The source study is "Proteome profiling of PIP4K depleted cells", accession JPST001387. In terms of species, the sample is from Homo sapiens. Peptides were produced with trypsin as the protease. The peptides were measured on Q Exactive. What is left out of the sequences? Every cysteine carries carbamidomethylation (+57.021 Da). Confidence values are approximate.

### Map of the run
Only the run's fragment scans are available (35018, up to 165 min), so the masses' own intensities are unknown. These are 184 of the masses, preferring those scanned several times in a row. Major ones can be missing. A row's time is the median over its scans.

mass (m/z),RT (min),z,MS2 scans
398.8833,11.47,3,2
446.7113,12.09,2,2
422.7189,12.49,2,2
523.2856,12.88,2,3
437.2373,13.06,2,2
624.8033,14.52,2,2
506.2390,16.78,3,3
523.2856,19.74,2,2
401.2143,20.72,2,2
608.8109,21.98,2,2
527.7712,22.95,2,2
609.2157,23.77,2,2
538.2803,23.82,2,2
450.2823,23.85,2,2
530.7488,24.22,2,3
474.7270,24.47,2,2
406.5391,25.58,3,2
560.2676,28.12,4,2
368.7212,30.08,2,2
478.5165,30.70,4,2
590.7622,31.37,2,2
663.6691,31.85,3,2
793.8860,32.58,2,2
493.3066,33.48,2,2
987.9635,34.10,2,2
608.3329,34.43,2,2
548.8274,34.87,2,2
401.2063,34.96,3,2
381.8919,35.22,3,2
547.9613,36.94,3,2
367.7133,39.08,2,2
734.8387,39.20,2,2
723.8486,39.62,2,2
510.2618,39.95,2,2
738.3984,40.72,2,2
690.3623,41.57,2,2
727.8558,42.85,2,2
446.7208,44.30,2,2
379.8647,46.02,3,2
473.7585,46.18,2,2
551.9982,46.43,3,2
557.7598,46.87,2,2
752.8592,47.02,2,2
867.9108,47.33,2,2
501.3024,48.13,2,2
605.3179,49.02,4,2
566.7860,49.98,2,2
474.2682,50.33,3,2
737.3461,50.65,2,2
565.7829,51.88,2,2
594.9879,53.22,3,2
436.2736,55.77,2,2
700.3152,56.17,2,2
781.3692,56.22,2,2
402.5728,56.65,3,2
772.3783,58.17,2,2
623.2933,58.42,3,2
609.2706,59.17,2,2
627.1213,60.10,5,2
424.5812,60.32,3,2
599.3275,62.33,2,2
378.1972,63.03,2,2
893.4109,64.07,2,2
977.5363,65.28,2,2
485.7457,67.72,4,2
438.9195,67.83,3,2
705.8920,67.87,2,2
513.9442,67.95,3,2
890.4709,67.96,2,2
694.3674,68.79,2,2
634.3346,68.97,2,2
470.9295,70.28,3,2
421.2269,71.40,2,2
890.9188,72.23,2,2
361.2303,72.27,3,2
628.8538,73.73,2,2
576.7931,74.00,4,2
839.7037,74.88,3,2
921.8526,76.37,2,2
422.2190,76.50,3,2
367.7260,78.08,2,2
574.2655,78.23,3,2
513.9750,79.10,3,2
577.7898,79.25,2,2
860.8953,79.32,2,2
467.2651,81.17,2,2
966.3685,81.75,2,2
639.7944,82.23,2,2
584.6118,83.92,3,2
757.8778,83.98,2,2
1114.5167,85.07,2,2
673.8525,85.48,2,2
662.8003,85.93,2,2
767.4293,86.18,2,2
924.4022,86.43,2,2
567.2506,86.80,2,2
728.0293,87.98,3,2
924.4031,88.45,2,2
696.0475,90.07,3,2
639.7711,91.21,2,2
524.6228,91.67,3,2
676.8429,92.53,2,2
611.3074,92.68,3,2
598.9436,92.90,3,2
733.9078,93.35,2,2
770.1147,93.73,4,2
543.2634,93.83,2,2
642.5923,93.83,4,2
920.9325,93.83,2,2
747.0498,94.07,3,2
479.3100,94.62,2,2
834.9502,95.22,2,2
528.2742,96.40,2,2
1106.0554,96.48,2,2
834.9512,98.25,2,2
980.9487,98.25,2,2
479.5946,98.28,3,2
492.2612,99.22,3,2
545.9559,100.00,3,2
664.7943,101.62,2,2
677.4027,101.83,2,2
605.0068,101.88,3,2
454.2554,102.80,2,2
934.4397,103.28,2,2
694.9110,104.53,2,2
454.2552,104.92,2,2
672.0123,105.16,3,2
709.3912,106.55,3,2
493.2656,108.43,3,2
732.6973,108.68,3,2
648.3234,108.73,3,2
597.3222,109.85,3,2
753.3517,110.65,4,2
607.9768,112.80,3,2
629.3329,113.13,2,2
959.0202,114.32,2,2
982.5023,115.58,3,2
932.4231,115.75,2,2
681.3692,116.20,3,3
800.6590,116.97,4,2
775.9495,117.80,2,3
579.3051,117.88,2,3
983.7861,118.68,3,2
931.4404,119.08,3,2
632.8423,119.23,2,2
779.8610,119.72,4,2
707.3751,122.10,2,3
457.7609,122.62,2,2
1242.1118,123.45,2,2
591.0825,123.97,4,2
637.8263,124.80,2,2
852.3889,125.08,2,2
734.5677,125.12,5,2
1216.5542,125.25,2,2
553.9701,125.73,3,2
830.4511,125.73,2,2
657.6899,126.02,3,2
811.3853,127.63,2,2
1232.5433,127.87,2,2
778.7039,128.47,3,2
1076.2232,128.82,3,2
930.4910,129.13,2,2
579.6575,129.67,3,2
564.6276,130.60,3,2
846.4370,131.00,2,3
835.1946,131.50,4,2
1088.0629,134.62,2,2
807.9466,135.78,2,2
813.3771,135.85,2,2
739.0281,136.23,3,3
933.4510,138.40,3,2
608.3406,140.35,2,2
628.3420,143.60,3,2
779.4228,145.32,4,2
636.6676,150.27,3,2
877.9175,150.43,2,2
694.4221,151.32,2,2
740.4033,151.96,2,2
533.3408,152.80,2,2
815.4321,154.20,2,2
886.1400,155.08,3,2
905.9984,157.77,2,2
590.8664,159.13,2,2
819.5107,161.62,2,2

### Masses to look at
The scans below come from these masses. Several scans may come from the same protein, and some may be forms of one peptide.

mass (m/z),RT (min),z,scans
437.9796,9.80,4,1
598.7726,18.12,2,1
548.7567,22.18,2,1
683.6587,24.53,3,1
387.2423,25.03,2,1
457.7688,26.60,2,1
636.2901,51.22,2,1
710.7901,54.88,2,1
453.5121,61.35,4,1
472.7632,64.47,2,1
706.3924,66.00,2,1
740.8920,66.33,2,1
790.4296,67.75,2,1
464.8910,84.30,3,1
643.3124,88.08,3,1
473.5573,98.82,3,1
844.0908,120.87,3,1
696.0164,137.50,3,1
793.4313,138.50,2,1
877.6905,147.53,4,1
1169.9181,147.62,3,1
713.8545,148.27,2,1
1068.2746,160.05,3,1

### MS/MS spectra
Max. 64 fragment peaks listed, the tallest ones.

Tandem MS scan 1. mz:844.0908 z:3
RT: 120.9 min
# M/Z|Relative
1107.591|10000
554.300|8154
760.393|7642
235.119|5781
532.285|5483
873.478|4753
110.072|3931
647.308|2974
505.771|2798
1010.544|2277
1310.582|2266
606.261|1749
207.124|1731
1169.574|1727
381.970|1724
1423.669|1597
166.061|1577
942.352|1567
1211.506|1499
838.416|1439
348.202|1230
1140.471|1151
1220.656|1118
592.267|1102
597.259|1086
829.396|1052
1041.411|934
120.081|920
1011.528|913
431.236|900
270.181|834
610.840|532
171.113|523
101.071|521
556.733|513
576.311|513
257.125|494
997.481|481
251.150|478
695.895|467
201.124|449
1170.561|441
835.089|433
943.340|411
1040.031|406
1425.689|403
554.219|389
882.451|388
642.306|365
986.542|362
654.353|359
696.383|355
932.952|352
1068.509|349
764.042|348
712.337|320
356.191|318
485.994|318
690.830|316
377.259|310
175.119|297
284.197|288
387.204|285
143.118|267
Labelled peaks: {"y1": 175.119, "y3^2+": 235.119, "y9": 1310.582, "y10": 1423.669, "y10^2+": 712.337, "b2": 251.150, "b9": 1107.591, "b9^2+": 554.300, "b10": 1220.656, "b10^2+": 610.840, "b18-18^2+": 1169.574, "prec-17^3+": 838.416, "Imm-Q": 101.071, "Imm-H": 110.072, "Imm-F": 120.081}
Best hit: IHNKLEFPQIIYMDRYMYR
Probability: 0.45
Source protein: Ubiquitin carboxyl-terminal hydrolase 28 (USP28, Q96RU2), if the peptide is right

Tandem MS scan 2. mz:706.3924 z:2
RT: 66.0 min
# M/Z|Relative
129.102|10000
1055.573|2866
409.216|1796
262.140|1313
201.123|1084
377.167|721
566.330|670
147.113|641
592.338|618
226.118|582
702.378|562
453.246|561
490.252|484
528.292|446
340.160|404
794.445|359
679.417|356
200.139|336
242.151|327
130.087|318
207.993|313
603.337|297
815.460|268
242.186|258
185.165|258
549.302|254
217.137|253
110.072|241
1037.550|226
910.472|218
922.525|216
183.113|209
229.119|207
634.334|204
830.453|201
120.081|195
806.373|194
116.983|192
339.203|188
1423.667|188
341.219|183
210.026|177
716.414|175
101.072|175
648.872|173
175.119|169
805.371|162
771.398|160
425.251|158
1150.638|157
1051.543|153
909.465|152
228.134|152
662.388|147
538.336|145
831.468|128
Labelled peaks: {"y1": 147.113, "y2": 262.140, "y3": 377.167, "y4": 490.252, "y5": 603.337, "y6": 716.414, "y7": 830.453, "y9": 1055.573, "y9^2+": 528.292, "y10^2+": 592.338, "y11^2+": 648.872, "b2": 229.119, "b8": 922.525, "b10": 1150.638, "y1-18": 129.102, "y1-17": 130.087, "y9-18": 1037.550, "b3-18": 339.203, "a2": 201.123, "PQN internal": 340.160, "NLL internal": 341.219, "PQNL internal": 453.246, "PQNLL internal": 566.330, "PQNLLI internal": 679.417, "Imm-Q": 101.072}
Best hit: DLKPQNLLIDDK
Probability: 0.99
Source protein: Cyclin-dependent kinase 1 (CDK1, P06493)

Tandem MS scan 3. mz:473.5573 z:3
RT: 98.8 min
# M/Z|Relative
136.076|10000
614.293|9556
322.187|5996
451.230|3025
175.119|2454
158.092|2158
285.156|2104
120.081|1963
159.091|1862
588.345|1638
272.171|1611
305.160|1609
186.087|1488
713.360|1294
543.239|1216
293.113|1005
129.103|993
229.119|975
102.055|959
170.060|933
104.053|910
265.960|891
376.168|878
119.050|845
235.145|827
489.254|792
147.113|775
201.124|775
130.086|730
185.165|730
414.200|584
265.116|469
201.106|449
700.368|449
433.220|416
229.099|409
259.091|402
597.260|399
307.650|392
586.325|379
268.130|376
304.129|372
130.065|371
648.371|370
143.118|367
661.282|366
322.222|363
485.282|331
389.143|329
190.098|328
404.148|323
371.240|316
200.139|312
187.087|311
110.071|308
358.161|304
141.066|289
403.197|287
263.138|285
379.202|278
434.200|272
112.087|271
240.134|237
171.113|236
Labelled peaks: {"y1": 175.119, "y2": 322.187, "y3": 451.230, "y4": 614.293, "y4^2+": 307.650, "y5": 713.360, "b2": 186.087, "b3": 285.156, "b4": 414.200, "b5": 543.239, "y2-17": 305.160, "y3-18": 433.220, "y3-17": 434.200, "y4-17": 597.260, "b3-17": 268.130, "a2": 158.092, "AV-28 internal": 143.118, "AV internal": 171.113, "VE-28 internal": 201.124, "VE internal": 229.119, "YV-28 internal": 235.145, "EE internal": 259.091, "YV internal": 263.138, "EY-28 internal": 265.116, "EY internal": 293.113, "VEE internal": 358.161, "Imm-E": 102.055, "Imm-R-17": 112.087, "Imm-F": 120.081, "Imm-Y": 136.076}
Best hit: NAVEEYVYEFR
Probability: 0.99
Source protein: Heat shock protein 105 kDa (HSPH1, Q92598)

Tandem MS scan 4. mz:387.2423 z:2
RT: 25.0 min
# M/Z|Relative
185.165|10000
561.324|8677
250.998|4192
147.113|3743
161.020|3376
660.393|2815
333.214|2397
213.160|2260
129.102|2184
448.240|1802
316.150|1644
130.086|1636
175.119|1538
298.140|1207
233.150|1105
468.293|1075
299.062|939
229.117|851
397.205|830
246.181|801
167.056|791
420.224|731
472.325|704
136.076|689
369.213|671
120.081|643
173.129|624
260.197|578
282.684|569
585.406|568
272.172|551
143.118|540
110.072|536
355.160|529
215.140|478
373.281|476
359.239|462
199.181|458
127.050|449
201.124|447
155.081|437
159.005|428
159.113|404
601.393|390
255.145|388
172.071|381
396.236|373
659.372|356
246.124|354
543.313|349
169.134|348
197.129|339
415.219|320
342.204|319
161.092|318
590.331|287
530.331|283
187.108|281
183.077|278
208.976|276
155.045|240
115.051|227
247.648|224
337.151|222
Labelled peaks: {"y1": 147.113, "y2": 246.181, "y3": 333.214, "y4": 448.240, "y5": 561.324, "y6": 660.393, "b2": 213.160, "y1-18": 129.102, "y1-17": 130.086, "y5-18": 543.313, "a2": 185.165, "SV-28 internal": 159.113, "SV internal": 187.108, "LD-28 internal": 201.124, "LD internal": 229.117, "LDS-18 internal": 298.140, "LDS internal": 316.150, "VLDS internal": 415.219}
Best hit: LVLDSVK
Probability: 0.99
Source protein: Tubulin-specific chaperone A (TBCA, O75347)

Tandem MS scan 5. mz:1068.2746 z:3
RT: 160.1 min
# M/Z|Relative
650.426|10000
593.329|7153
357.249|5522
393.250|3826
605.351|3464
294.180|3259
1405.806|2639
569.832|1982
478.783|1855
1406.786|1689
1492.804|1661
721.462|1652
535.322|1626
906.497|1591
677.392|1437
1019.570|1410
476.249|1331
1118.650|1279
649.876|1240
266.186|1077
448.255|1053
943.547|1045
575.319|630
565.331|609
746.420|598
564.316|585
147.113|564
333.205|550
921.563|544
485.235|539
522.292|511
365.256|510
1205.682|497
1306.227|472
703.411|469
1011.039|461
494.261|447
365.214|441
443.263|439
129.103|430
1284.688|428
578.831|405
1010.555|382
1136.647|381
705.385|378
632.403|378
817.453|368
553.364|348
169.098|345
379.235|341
Labelled peaks: {"y1": 147.113, "y3": 357.249, "y5": 553.364, "y6": 650.426, "y7": 721.462, "y9": 921.563, "y14": 1405.806, "y14^2+": 703.411, "b5": 494.261, "b6": 593.329, "y1-18": 129.103, "y11-18": 1118.650, "b5-18": 476.249, "b6-18": 575.319, "a6": 565.331, "AP internal": 169.098, "PPV internal": 294.180, "PPLA internal": 379.235, "PPVV internal": 393.250, "PATSQ internal": 485.235, "PPLANA internal": 564.316}
Best hit: EAPPVVPPLANAISAALVSPATSQSIAPPVPLK
Probability: 0.90
Source protein: Mitotic checkpoint serine/threonine-protein kinase BUB1 (BUB1, O43683)

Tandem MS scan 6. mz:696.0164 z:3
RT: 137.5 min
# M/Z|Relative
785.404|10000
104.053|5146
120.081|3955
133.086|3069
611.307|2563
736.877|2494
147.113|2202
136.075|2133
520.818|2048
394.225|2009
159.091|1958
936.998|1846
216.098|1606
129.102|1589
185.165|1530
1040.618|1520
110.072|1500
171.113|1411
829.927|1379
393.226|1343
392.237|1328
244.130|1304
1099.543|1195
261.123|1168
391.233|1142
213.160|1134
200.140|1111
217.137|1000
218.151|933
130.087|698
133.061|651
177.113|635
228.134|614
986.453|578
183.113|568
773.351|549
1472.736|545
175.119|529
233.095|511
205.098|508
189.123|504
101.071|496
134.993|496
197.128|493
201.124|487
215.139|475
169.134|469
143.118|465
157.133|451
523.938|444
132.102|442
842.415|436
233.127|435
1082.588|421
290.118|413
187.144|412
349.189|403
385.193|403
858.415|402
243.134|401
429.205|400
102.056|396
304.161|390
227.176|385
Labelled peaks: {"y1": 147.113, "y2": 218.151, "y3": 349.189, "y7^2+": 429.205, "y8": 986.453, "y9": 1099.543, "y12": 1472.736, "y12^2+": 736.877, "y13^2+": 785.404, "y14^2+": 842.415, "b2": 171.113, "y1-18": 129.102, "y1-17": 130.087, "y2-18": 200.140, "y2-17": 201.124, "b4-18": 385.193, "b10-18": 1082.588, "a2": 143.118, "MT-28 internal": 205.098, "LE-28 internal": 215.139, "TN internal": 216.098, "IL internal": 227.176, "MT internal": 233.095, "PY-28 internal": 233.127, "LE internal": 243.134, "PY internal": 261.123, "GMT internal": 290.118, "Imm-E": 102.056, "Imm-M": 104.053, "Imm-H": 110.072, "Imm-Y": 136.075}
Best hit: LGMTNPPYILEHLEEMAK
Probability: 0.99
Source protein: Threonylcarbamoyladenosine tRNA methylthiotransferase (CDKAL1, Q5VV42)

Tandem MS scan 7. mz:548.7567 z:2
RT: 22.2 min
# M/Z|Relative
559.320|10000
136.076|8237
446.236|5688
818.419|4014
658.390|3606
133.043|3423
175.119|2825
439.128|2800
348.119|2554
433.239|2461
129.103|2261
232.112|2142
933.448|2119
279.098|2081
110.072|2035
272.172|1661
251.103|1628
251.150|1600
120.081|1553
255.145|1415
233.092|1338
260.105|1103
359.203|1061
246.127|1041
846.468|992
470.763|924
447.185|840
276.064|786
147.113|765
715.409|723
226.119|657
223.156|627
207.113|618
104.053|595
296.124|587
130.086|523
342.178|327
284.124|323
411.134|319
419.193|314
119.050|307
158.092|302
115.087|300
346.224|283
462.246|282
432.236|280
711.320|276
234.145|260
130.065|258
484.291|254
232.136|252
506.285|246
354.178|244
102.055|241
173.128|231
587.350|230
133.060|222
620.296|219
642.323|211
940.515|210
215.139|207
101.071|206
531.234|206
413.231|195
Labelled peaks: {"y1": 175.119, "y2": 272.172, "y3": 359.203, "y4": 446.236, "y5": 559.320, "y6": 658.390, "y7": 818.419, "y8": 933.448, "b2": 279.098, "b3": 439.128, "y1-17": 158.092, "y2-17": 255.145, "y3-17": 342.178, "a2": 251.103, "a3": 411.134, "CV-28 internal": 232.112, "CV internal": 260.105, "DC internal": 276.064, "Imm-C(cam)": 133.043, "Imm-Y": 136.076}
Best hit: YDCVISSPR
Probability: 0.99
Source protein: Multifunctional procollagen lysine hydroxylase and glycosyltransferase LH3 (PLOD3, O60568)

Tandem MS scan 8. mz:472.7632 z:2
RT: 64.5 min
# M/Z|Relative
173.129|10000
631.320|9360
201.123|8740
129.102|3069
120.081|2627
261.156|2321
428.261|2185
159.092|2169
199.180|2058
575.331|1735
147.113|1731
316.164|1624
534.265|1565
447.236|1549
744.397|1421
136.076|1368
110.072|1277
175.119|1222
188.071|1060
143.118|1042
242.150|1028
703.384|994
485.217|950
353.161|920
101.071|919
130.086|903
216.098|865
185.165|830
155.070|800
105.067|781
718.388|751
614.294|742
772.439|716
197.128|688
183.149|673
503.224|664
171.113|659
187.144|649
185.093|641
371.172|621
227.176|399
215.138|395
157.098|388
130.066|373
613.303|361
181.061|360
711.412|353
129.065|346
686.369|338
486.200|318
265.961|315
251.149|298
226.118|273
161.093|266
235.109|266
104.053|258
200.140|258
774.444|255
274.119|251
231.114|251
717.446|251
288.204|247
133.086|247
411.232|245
Labelled peaks: {"y1": 147.113, "y2": 261.156, "y3": 447.236, "y4": 534.265, "y5": 631.320, "y5^2+": 316.164, "y6": 744.397, "b2": 201.123, "y1-18": 129.102, "y1-17": 130.086, "y5-18": 613.303, "y5-17": 614.294, "a2": 173.129, "PS-28 internal": 157.098, "PS internal": 185.093, "LI-28 internal": 199.180, "LI internal": 227.176, "SW internal": 274.119, "PSW-18 internal": 353.161, "PSW internal": 371.172, "PSWN internal": 485.217, "Imm-W": 159.092}
Best hit: SLIPSWNK
Probability: 0.99
Source protein: Prolyl 3-hydroxylase OGFOD1 (OGFOD1, Q8N543)

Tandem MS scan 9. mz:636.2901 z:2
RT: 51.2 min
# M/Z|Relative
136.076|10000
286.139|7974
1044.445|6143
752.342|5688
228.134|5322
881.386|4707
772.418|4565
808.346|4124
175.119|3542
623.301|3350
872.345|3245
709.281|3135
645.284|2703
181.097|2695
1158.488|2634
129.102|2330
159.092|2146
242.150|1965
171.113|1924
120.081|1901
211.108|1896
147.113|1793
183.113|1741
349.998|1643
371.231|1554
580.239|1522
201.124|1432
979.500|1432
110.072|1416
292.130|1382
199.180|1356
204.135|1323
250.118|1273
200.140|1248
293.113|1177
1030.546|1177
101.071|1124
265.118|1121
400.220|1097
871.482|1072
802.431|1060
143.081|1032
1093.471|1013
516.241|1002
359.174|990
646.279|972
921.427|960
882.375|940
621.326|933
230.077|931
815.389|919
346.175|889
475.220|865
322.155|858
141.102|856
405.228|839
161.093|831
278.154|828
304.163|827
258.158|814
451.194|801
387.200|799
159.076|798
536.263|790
Labelled peaks: {"y1": 175.119, "y3": 405.228, "y4": 536.263, "y5": 623.301, "y6": 752.342, "y7": 881.386, "y8": 1044.445, "y9": 1158.488, "b2": 228.134, "b2-17": 211.108, "a2": 200.140, "Imm-Y": 136.076}
Best hit: INYEESMMVR
Probability: 0.99
Source protein: Neuroguidin (NGDN, Q8NEJ9)

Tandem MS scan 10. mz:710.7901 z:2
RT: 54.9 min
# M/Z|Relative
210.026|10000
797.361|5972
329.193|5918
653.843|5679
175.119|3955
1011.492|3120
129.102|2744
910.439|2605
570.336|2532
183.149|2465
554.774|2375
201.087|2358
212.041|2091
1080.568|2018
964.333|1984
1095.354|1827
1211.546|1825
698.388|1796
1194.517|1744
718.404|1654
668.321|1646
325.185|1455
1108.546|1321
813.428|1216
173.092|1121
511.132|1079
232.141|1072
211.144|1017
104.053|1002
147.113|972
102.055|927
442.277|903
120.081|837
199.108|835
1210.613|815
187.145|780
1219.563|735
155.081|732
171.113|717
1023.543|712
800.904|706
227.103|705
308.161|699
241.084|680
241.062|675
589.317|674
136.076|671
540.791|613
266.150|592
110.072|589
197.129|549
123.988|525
Labelled peaks: no ion series assigned
Best hit: unidentified

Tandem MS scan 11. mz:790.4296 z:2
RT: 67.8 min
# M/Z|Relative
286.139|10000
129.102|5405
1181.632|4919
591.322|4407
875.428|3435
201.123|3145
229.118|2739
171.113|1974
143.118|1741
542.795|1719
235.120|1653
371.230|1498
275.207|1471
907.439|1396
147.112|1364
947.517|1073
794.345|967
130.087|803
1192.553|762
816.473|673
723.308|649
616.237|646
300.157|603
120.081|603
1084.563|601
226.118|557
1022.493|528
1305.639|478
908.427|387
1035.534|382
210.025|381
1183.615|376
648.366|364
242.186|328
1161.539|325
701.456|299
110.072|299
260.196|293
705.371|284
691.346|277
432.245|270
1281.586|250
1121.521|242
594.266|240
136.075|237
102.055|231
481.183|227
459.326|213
Labelled peaks: {"y1": 147.112, "y2": 275.207, "y4": 459.326, "y6": 701.456, "y7": 816.473, "y8": 947.517, "y9": 1084.563, "y9^2+": 542.795, "y10": 1181.632, "y10^2+": 591.322, "y12^2+": 705.371, "b2": 171.113, "b3": 286.139, "b10": 1121.521, "b11": 1192.553, "b12": 1305.639, "y1-18": 129.102, "y1-17": 130.087, "a2": 143.118, "DI-28 internal": 201.123, "DI internal": 229.118, "PH internal": 235.120, "LK internal": 242.186, "PHMD internal": 481.183, "PHMDI internal": 594.266, "PHMDIE internal": 723.308, "Imm-E": 102.055, "Imm-H": 110.072}
Best hit: AVDIPHMDIEALKK
Probability: 0.99
Source protein: Large ribosomal subunit protein uL1 (RPL10A, P62906)

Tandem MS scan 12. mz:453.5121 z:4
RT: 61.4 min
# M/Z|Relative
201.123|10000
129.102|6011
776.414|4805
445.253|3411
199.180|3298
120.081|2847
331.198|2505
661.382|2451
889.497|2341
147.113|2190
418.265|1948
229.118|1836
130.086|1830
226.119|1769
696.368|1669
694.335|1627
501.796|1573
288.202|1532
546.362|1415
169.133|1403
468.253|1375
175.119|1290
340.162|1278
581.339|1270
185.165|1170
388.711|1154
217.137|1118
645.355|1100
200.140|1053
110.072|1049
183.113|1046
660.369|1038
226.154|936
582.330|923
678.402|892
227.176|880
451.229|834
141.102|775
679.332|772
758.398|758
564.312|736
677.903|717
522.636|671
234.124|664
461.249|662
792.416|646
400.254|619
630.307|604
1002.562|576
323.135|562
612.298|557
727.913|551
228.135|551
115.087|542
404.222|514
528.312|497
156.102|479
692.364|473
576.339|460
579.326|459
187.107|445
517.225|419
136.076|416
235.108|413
Compared with scan 2, this peptide measures about 399.25 Da heavier. Shared peaks include that scan's b2 and y1. Shifted by that mass, divided by the ion's charge: scan 2's y2 to 661.382 (y6 here), y3 to 776.414 (y7 here), y4 to 889.497 (y8 here), y9^2+ to 727.913 (y13^2+ here).
Labelled peaks: {"y1": 147.113, "y4": 418.265, "y5": 546.362, "y6": 661.382, "y6^2+": 331.198, "y7": 776.414, "y7^2+": 388.711, "y8": 889.497, "y8^2+": 445.253, "y9^2+": 501.796, "y13^2+": 727.913, "y14^3+": 528.312, "b2": 229.118, "b5": 582.330, "b6": 696.368, "y1-18": 129.102, "y1-17": 130.086, "y4-18": 400.254, "y7-18": 758.398, "b5-18": 564.312, "a2": 201.123, "LL-28 internal": 199.180, "NL-28 internal": 200.140, "PQ internal": 226.119, "KP internal": 226.154, "LL internal": 227.176, "NL internal": 228.135, "PQN internal": 340.162, "KPQN internal": 468.253}
Best hit: DLKPQNLLIDDKGTIK
Probability: 0.99
Source protein: Cyclin-dependent kinase 1 (CDK1, P06493)

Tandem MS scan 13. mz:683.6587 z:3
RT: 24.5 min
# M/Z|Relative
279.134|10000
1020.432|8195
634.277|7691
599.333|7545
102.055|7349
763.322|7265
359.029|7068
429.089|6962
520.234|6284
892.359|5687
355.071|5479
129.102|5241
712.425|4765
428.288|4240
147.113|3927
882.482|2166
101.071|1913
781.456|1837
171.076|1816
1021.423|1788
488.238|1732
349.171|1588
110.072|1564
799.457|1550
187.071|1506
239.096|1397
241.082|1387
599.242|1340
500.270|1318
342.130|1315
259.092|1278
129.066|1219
Labelled peaks: {"y1": 147.113, "y3": 349.171, "y5": 520.234, "y6": 634.277, "y7": 763.322, "y8": 892.359, "y10": 1020.432, "b4": 500.270, "b5": 599.333, "b6": 712.425, "b7": 799.457, "y1-18": 129.102, "b7-18": 781.456, "b8-18": 882.482, "GA-28 internal": 101.071, "GA internal": 129.066, "EG internal": 187.071, "EE-18 internal": 241.082, "EE internal": 259.092, "Imm-E": 102.055}
Best hit: KLEEVLSTEGAEENGNSDK
Probability: 0.99
Source protein: Protein phosphatase 1G (PPM1G, O15355)

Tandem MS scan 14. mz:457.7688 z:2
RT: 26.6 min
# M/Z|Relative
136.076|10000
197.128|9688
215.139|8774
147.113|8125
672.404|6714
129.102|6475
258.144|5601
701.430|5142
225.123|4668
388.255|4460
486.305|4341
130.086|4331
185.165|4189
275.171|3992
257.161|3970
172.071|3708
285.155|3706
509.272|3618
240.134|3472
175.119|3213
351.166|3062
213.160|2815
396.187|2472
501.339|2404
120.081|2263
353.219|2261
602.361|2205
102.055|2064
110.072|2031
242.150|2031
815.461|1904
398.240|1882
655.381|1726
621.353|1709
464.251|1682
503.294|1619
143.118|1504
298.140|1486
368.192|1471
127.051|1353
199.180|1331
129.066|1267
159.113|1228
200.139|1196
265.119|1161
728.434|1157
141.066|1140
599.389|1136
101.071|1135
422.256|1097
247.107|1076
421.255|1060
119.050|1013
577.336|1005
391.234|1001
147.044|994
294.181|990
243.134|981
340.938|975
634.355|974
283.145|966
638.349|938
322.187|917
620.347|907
Labelled peaks: {"y1": 147.113, "y2": 275.171, "y3": 388.255, "y4": 501.339, "y6": 672.404, "b2": 243.134, "y1-18": 129.102, "y1-17": 130.086, "y2-18": 257.161, "y2-17": 258.144, "y6-17": 655.381, "b2-18": 225.123, "b4-18": 396.187, "b5-18": 509.272, "a1": 102.055, "a2": 215.139, "LGN internal": 285.155, "LGNI internal": 398.240, "Imm-Q": 101.071}
Best hit: ELGNIIQK
Probability: 0.99
Source protein: Methionine aminopeptidase 1 (METAP1, P53582)

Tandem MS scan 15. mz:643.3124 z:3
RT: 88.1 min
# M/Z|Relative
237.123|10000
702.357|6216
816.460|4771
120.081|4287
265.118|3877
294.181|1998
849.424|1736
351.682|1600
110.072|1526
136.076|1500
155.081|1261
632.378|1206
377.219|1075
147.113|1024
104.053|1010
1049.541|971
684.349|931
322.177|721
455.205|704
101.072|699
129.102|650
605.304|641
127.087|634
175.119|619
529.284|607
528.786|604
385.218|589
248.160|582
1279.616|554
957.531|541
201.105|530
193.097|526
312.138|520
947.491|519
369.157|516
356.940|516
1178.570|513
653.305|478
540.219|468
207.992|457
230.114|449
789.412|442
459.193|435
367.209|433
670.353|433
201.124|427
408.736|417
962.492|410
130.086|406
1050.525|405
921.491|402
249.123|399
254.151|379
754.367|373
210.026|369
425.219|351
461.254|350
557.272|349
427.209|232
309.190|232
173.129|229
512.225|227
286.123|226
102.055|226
Labelled peaks: {"y1": 147.113, "y2": 248.160, "y3": 385.218, "y5": 605.304, "y6": 702.357, "y6^2+": 351.682, "y7": 849.424, "y7^2+": 425.219, "y9": 1049.541, "y13^2+": 754.367, "b2": 265.118, "y1-18": 129.102, "y1-17": 130.086, "y3-18": 367.209, "y6-18": 684.349, "a2": 237.123, "GP-28 internal": 127.087, "GP internal": 155.081, "SL-28 internal": 173.129, "SL internal": 201.124, "VGP internal": 254.151, "GPM internal": 286.123, "PGYH internal": 455.205, "PMTE internal": 459.193, "Imm-E": 102.055, "Imm-M": 104.053, "Imm-H": 110.072, "Imm-F": 120.081, "Imm-Y": 136.076}
Best hit: TYVGPMTESLFPGYHTK
Probability: 0.99
Source protein: Multifunctional procollagen lysine hydroxylase and glycosyltransferase LH3 (PLOD3, O60568)

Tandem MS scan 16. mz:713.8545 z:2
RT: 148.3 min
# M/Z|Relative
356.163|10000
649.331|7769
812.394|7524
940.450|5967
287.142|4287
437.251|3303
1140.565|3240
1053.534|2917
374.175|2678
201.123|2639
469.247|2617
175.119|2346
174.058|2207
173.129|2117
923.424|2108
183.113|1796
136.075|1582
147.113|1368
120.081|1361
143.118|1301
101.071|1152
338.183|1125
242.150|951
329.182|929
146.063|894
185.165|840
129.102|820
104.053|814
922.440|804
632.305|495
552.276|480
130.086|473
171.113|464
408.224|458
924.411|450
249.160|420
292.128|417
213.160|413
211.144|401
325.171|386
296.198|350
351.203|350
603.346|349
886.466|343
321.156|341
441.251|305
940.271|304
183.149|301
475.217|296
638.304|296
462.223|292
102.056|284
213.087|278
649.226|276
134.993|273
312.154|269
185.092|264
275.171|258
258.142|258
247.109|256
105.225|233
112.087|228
Labelled peaks: {"y1": 175.119, "y2": 338.183, "y3": 437.251, "y4": 552.276, "y5": 649.331, "y5^2+": 325.171, "y6": 812.394, "y7": 940.450, "y8": 1053.534, "y9": 1140.565, "b1": 174.058, "b2": 287.142, "b3": 374.175, "y2-17": 321.156, "y5-17": 632.305, "y7-18": 922.440, "y7-17": 923.424, "b3-18": 356.163, "b4-18": 469.247, "a1": 146.063, "LS-28 internal": 173.129, "LS-18 internal": 183.113, "PD-28 internal": 185.092, "LS internal": 201.123, "PD internal": 213.087, "LQ internal": 242.150, "QY internal": 292.128, "PDV internal": 312.154, "SLQ internal": 329.182, "YPDV internal": 475.217, "Imm-Q": 101.071, "Imm-M": 104.053, "Imm-R-17": 112.087, "Imm-Y": 136.075}
Best hit: [Acetyl]-MLSLQYPDVYR
Probability: 0.99
Source protein: Prolyl endopeptidase (PREP, P48147)

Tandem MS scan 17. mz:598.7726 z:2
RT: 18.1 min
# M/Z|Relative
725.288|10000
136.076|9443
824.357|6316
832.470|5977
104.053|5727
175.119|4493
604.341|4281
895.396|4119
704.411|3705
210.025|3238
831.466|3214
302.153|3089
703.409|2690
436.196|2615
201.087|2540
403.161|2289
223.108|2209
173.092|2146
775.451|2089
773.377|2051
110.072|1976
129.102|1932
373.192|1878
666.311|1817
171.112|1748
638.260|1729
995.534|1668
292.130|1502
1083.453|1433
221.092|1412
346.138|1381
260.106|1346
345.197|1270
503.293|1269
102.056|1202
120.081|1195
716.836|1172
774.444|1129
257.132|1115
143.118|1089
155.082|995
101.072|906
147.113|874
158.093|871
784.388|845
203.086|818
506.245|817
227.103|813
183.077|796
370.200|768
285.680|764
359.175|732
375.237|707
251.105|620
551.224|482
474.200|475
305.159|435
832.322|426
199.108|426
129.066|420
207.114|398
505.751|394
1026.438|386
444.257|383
Labelled peaks: {"y1": 175.119, "y3": 436.196, "y4": 551.224, "y5": 638.260, "y6": 725.288, "y7": 824.357, "y8": 895.396, "y9": 1026.438, "y10": 1083.453, "b2": 171.112, "b3": 302.153, "b4": 373.192, "y1-17": 158.093, "a2": 143.118, "a4": 345.197, "GMA internal": 260.106, "GMAV internal": 359.175, "Imm-M": 104.053}
Best hit: LGMAVSSDTCR
Probability: 0.99
Source protein: COMM domain-containing protein 6 (COMMD6, Q7Z4G1)

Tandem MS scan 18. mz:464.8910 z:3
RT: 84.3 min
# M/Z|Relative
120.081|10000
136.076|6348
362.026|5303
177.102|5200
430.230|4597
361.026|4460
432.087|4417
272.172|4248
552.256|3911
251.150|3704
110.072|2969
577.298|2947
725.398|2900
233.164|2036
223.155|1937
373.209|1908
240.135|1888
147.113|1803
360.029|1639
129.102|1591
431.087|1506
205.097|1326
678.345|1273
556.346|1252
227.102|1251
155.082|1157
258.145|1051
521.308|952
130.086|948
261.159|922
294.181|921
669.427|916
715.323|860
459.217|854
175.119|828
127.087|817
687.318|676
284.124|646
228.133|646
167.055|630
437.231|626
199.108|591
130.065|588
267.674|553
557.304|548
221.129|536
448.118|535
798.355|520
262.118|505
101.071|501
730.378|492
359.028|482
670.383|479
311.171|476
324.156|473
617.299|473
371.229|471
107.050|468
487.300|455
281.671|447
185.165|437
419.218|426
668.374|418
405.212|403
Labelled peaks: {"y1": 147.113, "y3": 373.209, "y4": 430.230, "y5": 577.298, "y6": 678.345, "b2": 251.150, "b3": 437.231, "b4": 552.256, "b5": 715.323, "y1-18": 129.102, "y1-17": 130.086, "y2-18": 258.145, "b3-18": 419.218, "b6-18": 798.355, "a2": 223.155, "prec-17^3+": 459.217, "GP-28 internal": 127.087, "GP internal": 155.082, "FG-28 internal": 177.102, "PE-28 internal": 199.108, "FG internal": 205.097, "PE internal": 227.102, "GPE internal": 284.124, "Imm-H": 110.072, "Imm-F": 120.081, "Imm-Y": 136.076}
Best hit: HLWDYTFGPEK
Probability: 0.99
Source protein: Actin-related protein 2 (ACTR2, P61160)

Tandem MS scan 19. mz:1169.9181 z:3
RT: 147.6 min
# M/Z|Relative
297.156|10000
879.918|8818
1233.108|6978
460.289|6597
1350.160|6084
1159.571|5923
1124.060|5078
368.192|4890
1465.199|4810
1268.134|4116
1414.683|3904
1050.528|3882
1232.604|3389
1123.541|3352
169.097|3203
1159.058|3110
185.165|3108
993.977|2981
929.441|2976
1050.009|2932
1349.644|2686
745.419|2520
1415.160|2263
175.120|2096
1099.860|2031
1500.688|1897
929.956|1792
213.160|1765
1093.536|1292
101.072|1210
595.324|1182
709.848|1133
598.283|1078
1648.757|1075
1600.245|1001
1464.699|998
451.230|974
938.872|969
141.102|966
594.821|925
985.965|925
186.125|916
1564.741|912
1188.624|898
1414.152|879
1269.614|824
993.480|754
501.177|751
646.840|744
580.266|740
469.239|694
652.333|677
Labelled peaks: {"y1": 175.120, "y4": 460.289, "y7": 745.419, "y11": 1188.624, "y11^2+": 594.821, "y12^2+": 652.333, "y13^2+": 709.848, "y16^2+": 879.918, "y17^2+": 929.441, "y18^2+": 993.480, "y19^2+": 1050.009, "y20^2+": 1123.541, "y21^2+": 1159.058, "y22^2+": 1232.604, "y23^2+": 1268.134, "y24^2+": 1349.644, "y25^2+": 1414.152, "y26^2+": 1464.699, "b2": 213.160, "a2": 185.165, "PAQ internal": 297.156, "PAQA internal": 368.192, "PAQAT internal": 469.239, "PAQATE internal": 598.283, "Imm-Q": 101.072, "y11^2+ iso1": 595.324, "y22^2+ iso1": 1233.108}
Best hit: VLPAQATEYAFAFIQVPQDDDARTDAVDSVVR
Probability: 0.99
Source protein: Staphylococcal nuclease domain-containing protein 1 (SND1, Q7KZF4)

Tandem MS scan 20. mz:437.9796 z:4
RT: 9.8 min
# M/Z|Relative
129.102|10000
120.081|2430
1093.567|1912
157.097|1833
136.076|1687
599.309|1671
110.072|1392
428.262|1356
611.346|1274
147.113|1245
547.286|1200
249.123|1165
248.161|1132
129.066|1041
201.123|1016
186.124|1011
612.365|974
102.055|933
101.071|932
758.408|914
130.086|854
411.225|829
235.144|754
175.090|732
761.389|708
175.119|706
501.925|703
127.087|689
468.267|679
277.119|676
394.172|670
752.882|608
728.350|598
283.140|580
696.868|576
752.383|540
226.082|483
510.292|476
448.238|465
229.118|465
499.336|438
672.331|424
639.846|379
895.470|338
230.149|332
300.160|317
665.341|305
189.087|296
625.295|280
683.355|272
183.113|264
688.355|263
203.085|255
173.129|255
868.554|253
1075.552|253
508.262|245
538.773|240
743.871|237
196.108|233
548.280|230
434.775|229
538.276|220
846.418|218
Labelled peaks: {"y1": 147.113, "y2": 248.161, "y3": 411.225, "y4": 510.292, "y6": 758.408, "y7": 895.470, "y7^2+": 448.238, "y9": 1093.567, "y9^2+": 547.286, "y11^2+": 639.846, "y12^2+": 696.868, "y13^2+": 761.389, "b2": 129.066, "y1-18": 129.102, "y1-17": 130.086, "y2-18": 230.149, "y9-18": 1075.552, "y9-17^2+": 538.773, "y12-17^2+": 688.355, "y13-18^2+": 752.383, "y13-17^2+": 752.882, "a2": 101.071, "GV internal": 157.097, "TV-28 internal": 173.129, "TV-18 internal": 183.113, "GK internal": 186.124, "TV internal": 201.123, "VE internal": 229.118, "FT internal": 249.123, "PTHFTV internal": 683.355, "Imm-E": 102.055, "Imm-H": 110.072, "Imm-F": 120.081, "Imm-Y": 136.076}
Best hit: AGVENGKPTHFTVYTK
Probability: 0.99
Source protein: Filamin-B (FLNB, O75369)

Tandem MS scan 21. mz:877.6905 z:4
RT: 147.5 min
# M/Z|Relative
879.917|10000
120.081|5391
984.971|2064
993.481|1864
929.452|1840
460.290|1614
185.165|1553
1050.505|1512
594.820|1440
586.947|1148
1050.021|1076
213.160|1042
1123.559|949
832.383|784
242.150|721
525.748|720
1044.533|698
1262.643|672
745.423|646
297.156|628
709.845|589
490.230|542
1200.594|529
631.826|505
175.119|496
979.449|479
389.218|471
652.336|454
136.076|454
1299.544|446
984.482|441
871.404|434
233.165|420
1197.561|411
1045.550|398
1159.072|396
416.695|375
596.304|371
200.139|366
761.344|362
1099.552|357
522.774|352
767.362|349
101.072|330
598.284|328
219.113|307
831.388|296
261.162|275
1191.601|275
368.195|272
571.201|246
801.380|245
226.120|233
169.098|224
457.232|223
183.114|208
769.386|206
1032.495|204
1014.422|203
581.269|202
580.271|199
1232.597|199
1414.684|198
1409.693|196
The same neutral mass as scan 19, at another charge and at about the same time. Shared peaks include scan 19's y13^2+, y16^2+, y17^2+, y18^2+, y19^2+, y20^2+, y21^2+ and y22^2+.
Labelled peaks: {"y1": 175.119, "y4": 460.290, "y7": 745.423, "y11^2+": 594.820, "y12^2+": 652.336, "y13^2+": 709.845, "y14^2+": 767.362, "y15^2+": 831.388, "y16^2+": 879.917, "y16^3+": 586.947, "y17^2+": 929.452, "y18^2+": 993.481, "y19^2+": 1050.021, "y20^2+": 1123.559, "y21^2+": 1159.072, "y22^2+": 1232.597, "b2": 213.160, "b10": 1044.533, "b11": 1191.601, "b12": 1262.643, "b13": 1409.693, "y16-17^2+": 871.404, "y18-18^2+": 984.482, "y18-17^2+": 984.971, "a2": 185.165, "PA internal": 169.098, "AF internal": 219.113, "PQ internal": 226.120, "FI-28 internal": 233.165, "IQ internal": 242.150, "FI internal": 261.162, "PAQ internal": 297.156, "PAQA internal": 368.195, "FIQ internal": 389.218, "PQDDD internal": 571.201, "PAQATE internal": 598.284, "Imm-Q": 101.072, "Imm-F": 120.081, "Imm-Y": 136.076}
Best hit: VLPAQATEYAFAFIQVPQDDDARTDAVDSVVR
Probability: 0.99
Source protein: Staphylococcal nuclease domain-containing protein 1 (SND1, Q7KZF4)

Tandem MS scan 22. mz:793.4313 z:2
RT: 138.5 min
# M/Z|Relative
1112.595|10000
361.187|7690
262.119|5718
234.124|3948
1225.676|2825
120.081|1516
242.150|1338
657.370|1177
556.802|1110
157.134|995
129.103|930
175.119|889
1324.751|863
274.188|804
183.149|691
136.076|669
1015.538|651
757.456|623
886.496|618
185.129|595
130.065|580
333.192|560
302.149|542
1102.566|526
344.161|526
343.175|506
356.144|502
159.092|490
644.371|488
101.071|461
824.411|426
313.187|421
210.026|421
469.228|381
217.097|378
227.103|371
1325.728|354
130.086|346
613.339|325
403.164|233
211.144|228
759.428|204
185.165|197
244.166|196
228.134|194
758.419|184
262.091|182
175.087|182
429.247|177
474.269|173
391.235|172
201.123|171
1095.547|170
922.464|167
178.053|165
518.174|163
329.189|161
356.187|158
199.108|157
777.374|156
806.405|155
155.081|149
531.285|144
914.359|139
Labelled peaks: {"y1": 175.119, "y2": 274.188, "y4": 531.285, "y5": 644.371, "y6": 757.456, "y7": 886.496, "y8": 1015.538, "y9": 1112.595, "y9^2+": 556.802, "y10": 1225.676, "y10^2+": 613.339, "y11": 1324.751, "b2": 262.119, "b3": 361.187, "b4": 474.269, "b3-18": 343.175, "b3-17": 344.161, "a2": 234.124, "a3": 333.192, "LP-28 internal": 183.149, "PE-28 internal": 199.108, "LP internal": 211.144, "PE internal": 227.103, "IQ internal": 242.150, "PEE internal": 356.144, "LPEE internal": 469.228, "Imm-Q": 101.071, "Imm-F": 120.081}
Best hit: NFVLPEEIIQEVR
Probability: 0.99
Source protein: MRG/MORF4L-binding protein (MRGBP, Q9NV56)

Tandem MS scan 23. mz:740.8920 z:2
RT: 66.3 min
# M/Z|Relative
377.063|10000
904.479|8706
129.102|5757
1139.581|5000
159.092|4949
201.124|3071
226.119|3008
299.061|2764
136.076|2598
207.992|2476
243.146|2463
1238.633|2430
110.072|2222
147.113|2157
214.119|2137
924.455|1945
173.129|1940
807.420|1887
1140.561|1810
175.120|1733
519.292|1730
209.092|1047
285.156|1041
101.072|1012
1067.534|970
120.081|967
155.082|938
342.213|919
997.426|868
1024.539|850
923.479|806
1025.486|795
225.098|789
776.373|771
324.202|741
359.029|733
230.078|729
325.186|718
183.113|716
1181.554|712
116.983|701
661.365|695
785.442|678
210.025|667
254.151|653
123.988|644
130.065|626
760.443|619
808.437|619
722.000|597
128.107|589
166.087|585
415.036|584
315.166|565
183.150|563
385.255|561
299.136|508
Labelled peaks: {"y1": 175.120, "y3": 385.255, "y5": 661.365, "y6": 760.443, "y8": 1024.539, "y9": 1139.581, "y10": 1238.633, "b2": 243.146, "b3": 342.213, "b2-17": 226.119, "b3-18": 324.202, "b3-17": 325.186, "Imm-F": 120.081, "Imm-Y": 136.076}
Best hit: NKVDTYVEFPLR
Probability: 0.99
Source protein: Ubiquitin carboxyl-terminal hydrolase 3 (USP3, Q9Y6I4)

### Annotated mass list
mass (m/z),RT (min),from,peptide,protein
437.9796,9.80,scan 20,AGVENGKPTHFTVYTK,FLNB
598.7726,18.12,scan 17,LGMAVSSDTCR,COMMD6
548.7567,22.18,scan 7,YDCVISSPR,PLOD3
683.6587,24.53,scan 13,KLEEVLSTEGAEENGNSDK,PPM1G
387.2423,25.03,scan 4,LVLDSVK,TBCA
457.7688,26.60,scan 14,ELGNIIQK,METAP1
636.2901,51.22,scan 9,INYEESMMVR,NGDN
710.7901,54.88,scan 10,no label,-
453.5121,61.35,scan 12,DLKPQNLLIDDKGTIK,CDK1
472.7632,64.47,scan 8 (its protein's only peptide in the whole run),SLIPSWNK,OGFOD1 (rests on one peptide)
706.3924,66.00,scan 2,DLKPQNLLIDDK,CDK1
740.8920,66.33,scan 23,NKVDTYVEFPLR,USP3
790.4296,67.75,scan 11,AVDIPHMDIEALKK,RPL10A
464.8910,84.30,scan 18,HLWDYTFGPEK,ACTR2
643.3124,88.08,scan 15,TYVGPMTESLFPGYHTK,PLOD3
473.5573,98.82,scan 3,NAVEEYVYEFR,HSPH1
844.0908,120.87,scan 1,IHNKLEFPQIIYMDRYMYR (only a guess),"USP28, if the peptide is right"
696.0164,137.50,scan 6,LGMTNPPYILEHLEEMAK,CDKAL1
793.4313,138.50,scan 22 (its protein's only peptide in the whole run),NFVLPEEIIQEVR,MRGBP (rests on one peptide)
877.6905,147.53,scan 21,VLPAQATEYAFAFIQVPQDDDARTDAVDSVVR,SND1
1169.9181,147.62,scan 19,VLPAQATEYAFAFIQVPQDDDARTDAVDSVVR,SND1
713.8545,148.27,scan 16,[Acetyl]-MLSLQYPDVYR,PREP
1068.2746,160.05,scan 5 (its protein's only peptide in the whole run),EAPPVVPPLANAISAALVSPATSQSIAPPVPLK,BUB1 (rests on one peptide)

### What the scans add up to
- Scans 2 and 12: 2 peptides of Cyclin-dependent kinase 1 (CDK1, P06493). These scans cover residues 128-143 of its 297 residues.
- Scans 7 and 15: 2 peptides of Multifunctional procollagen lysine hydroxylase and glycosyltransferase LH3 (PLOD3, O60568). These scans cover residues 629-645 and 696-704 of its 738 residues.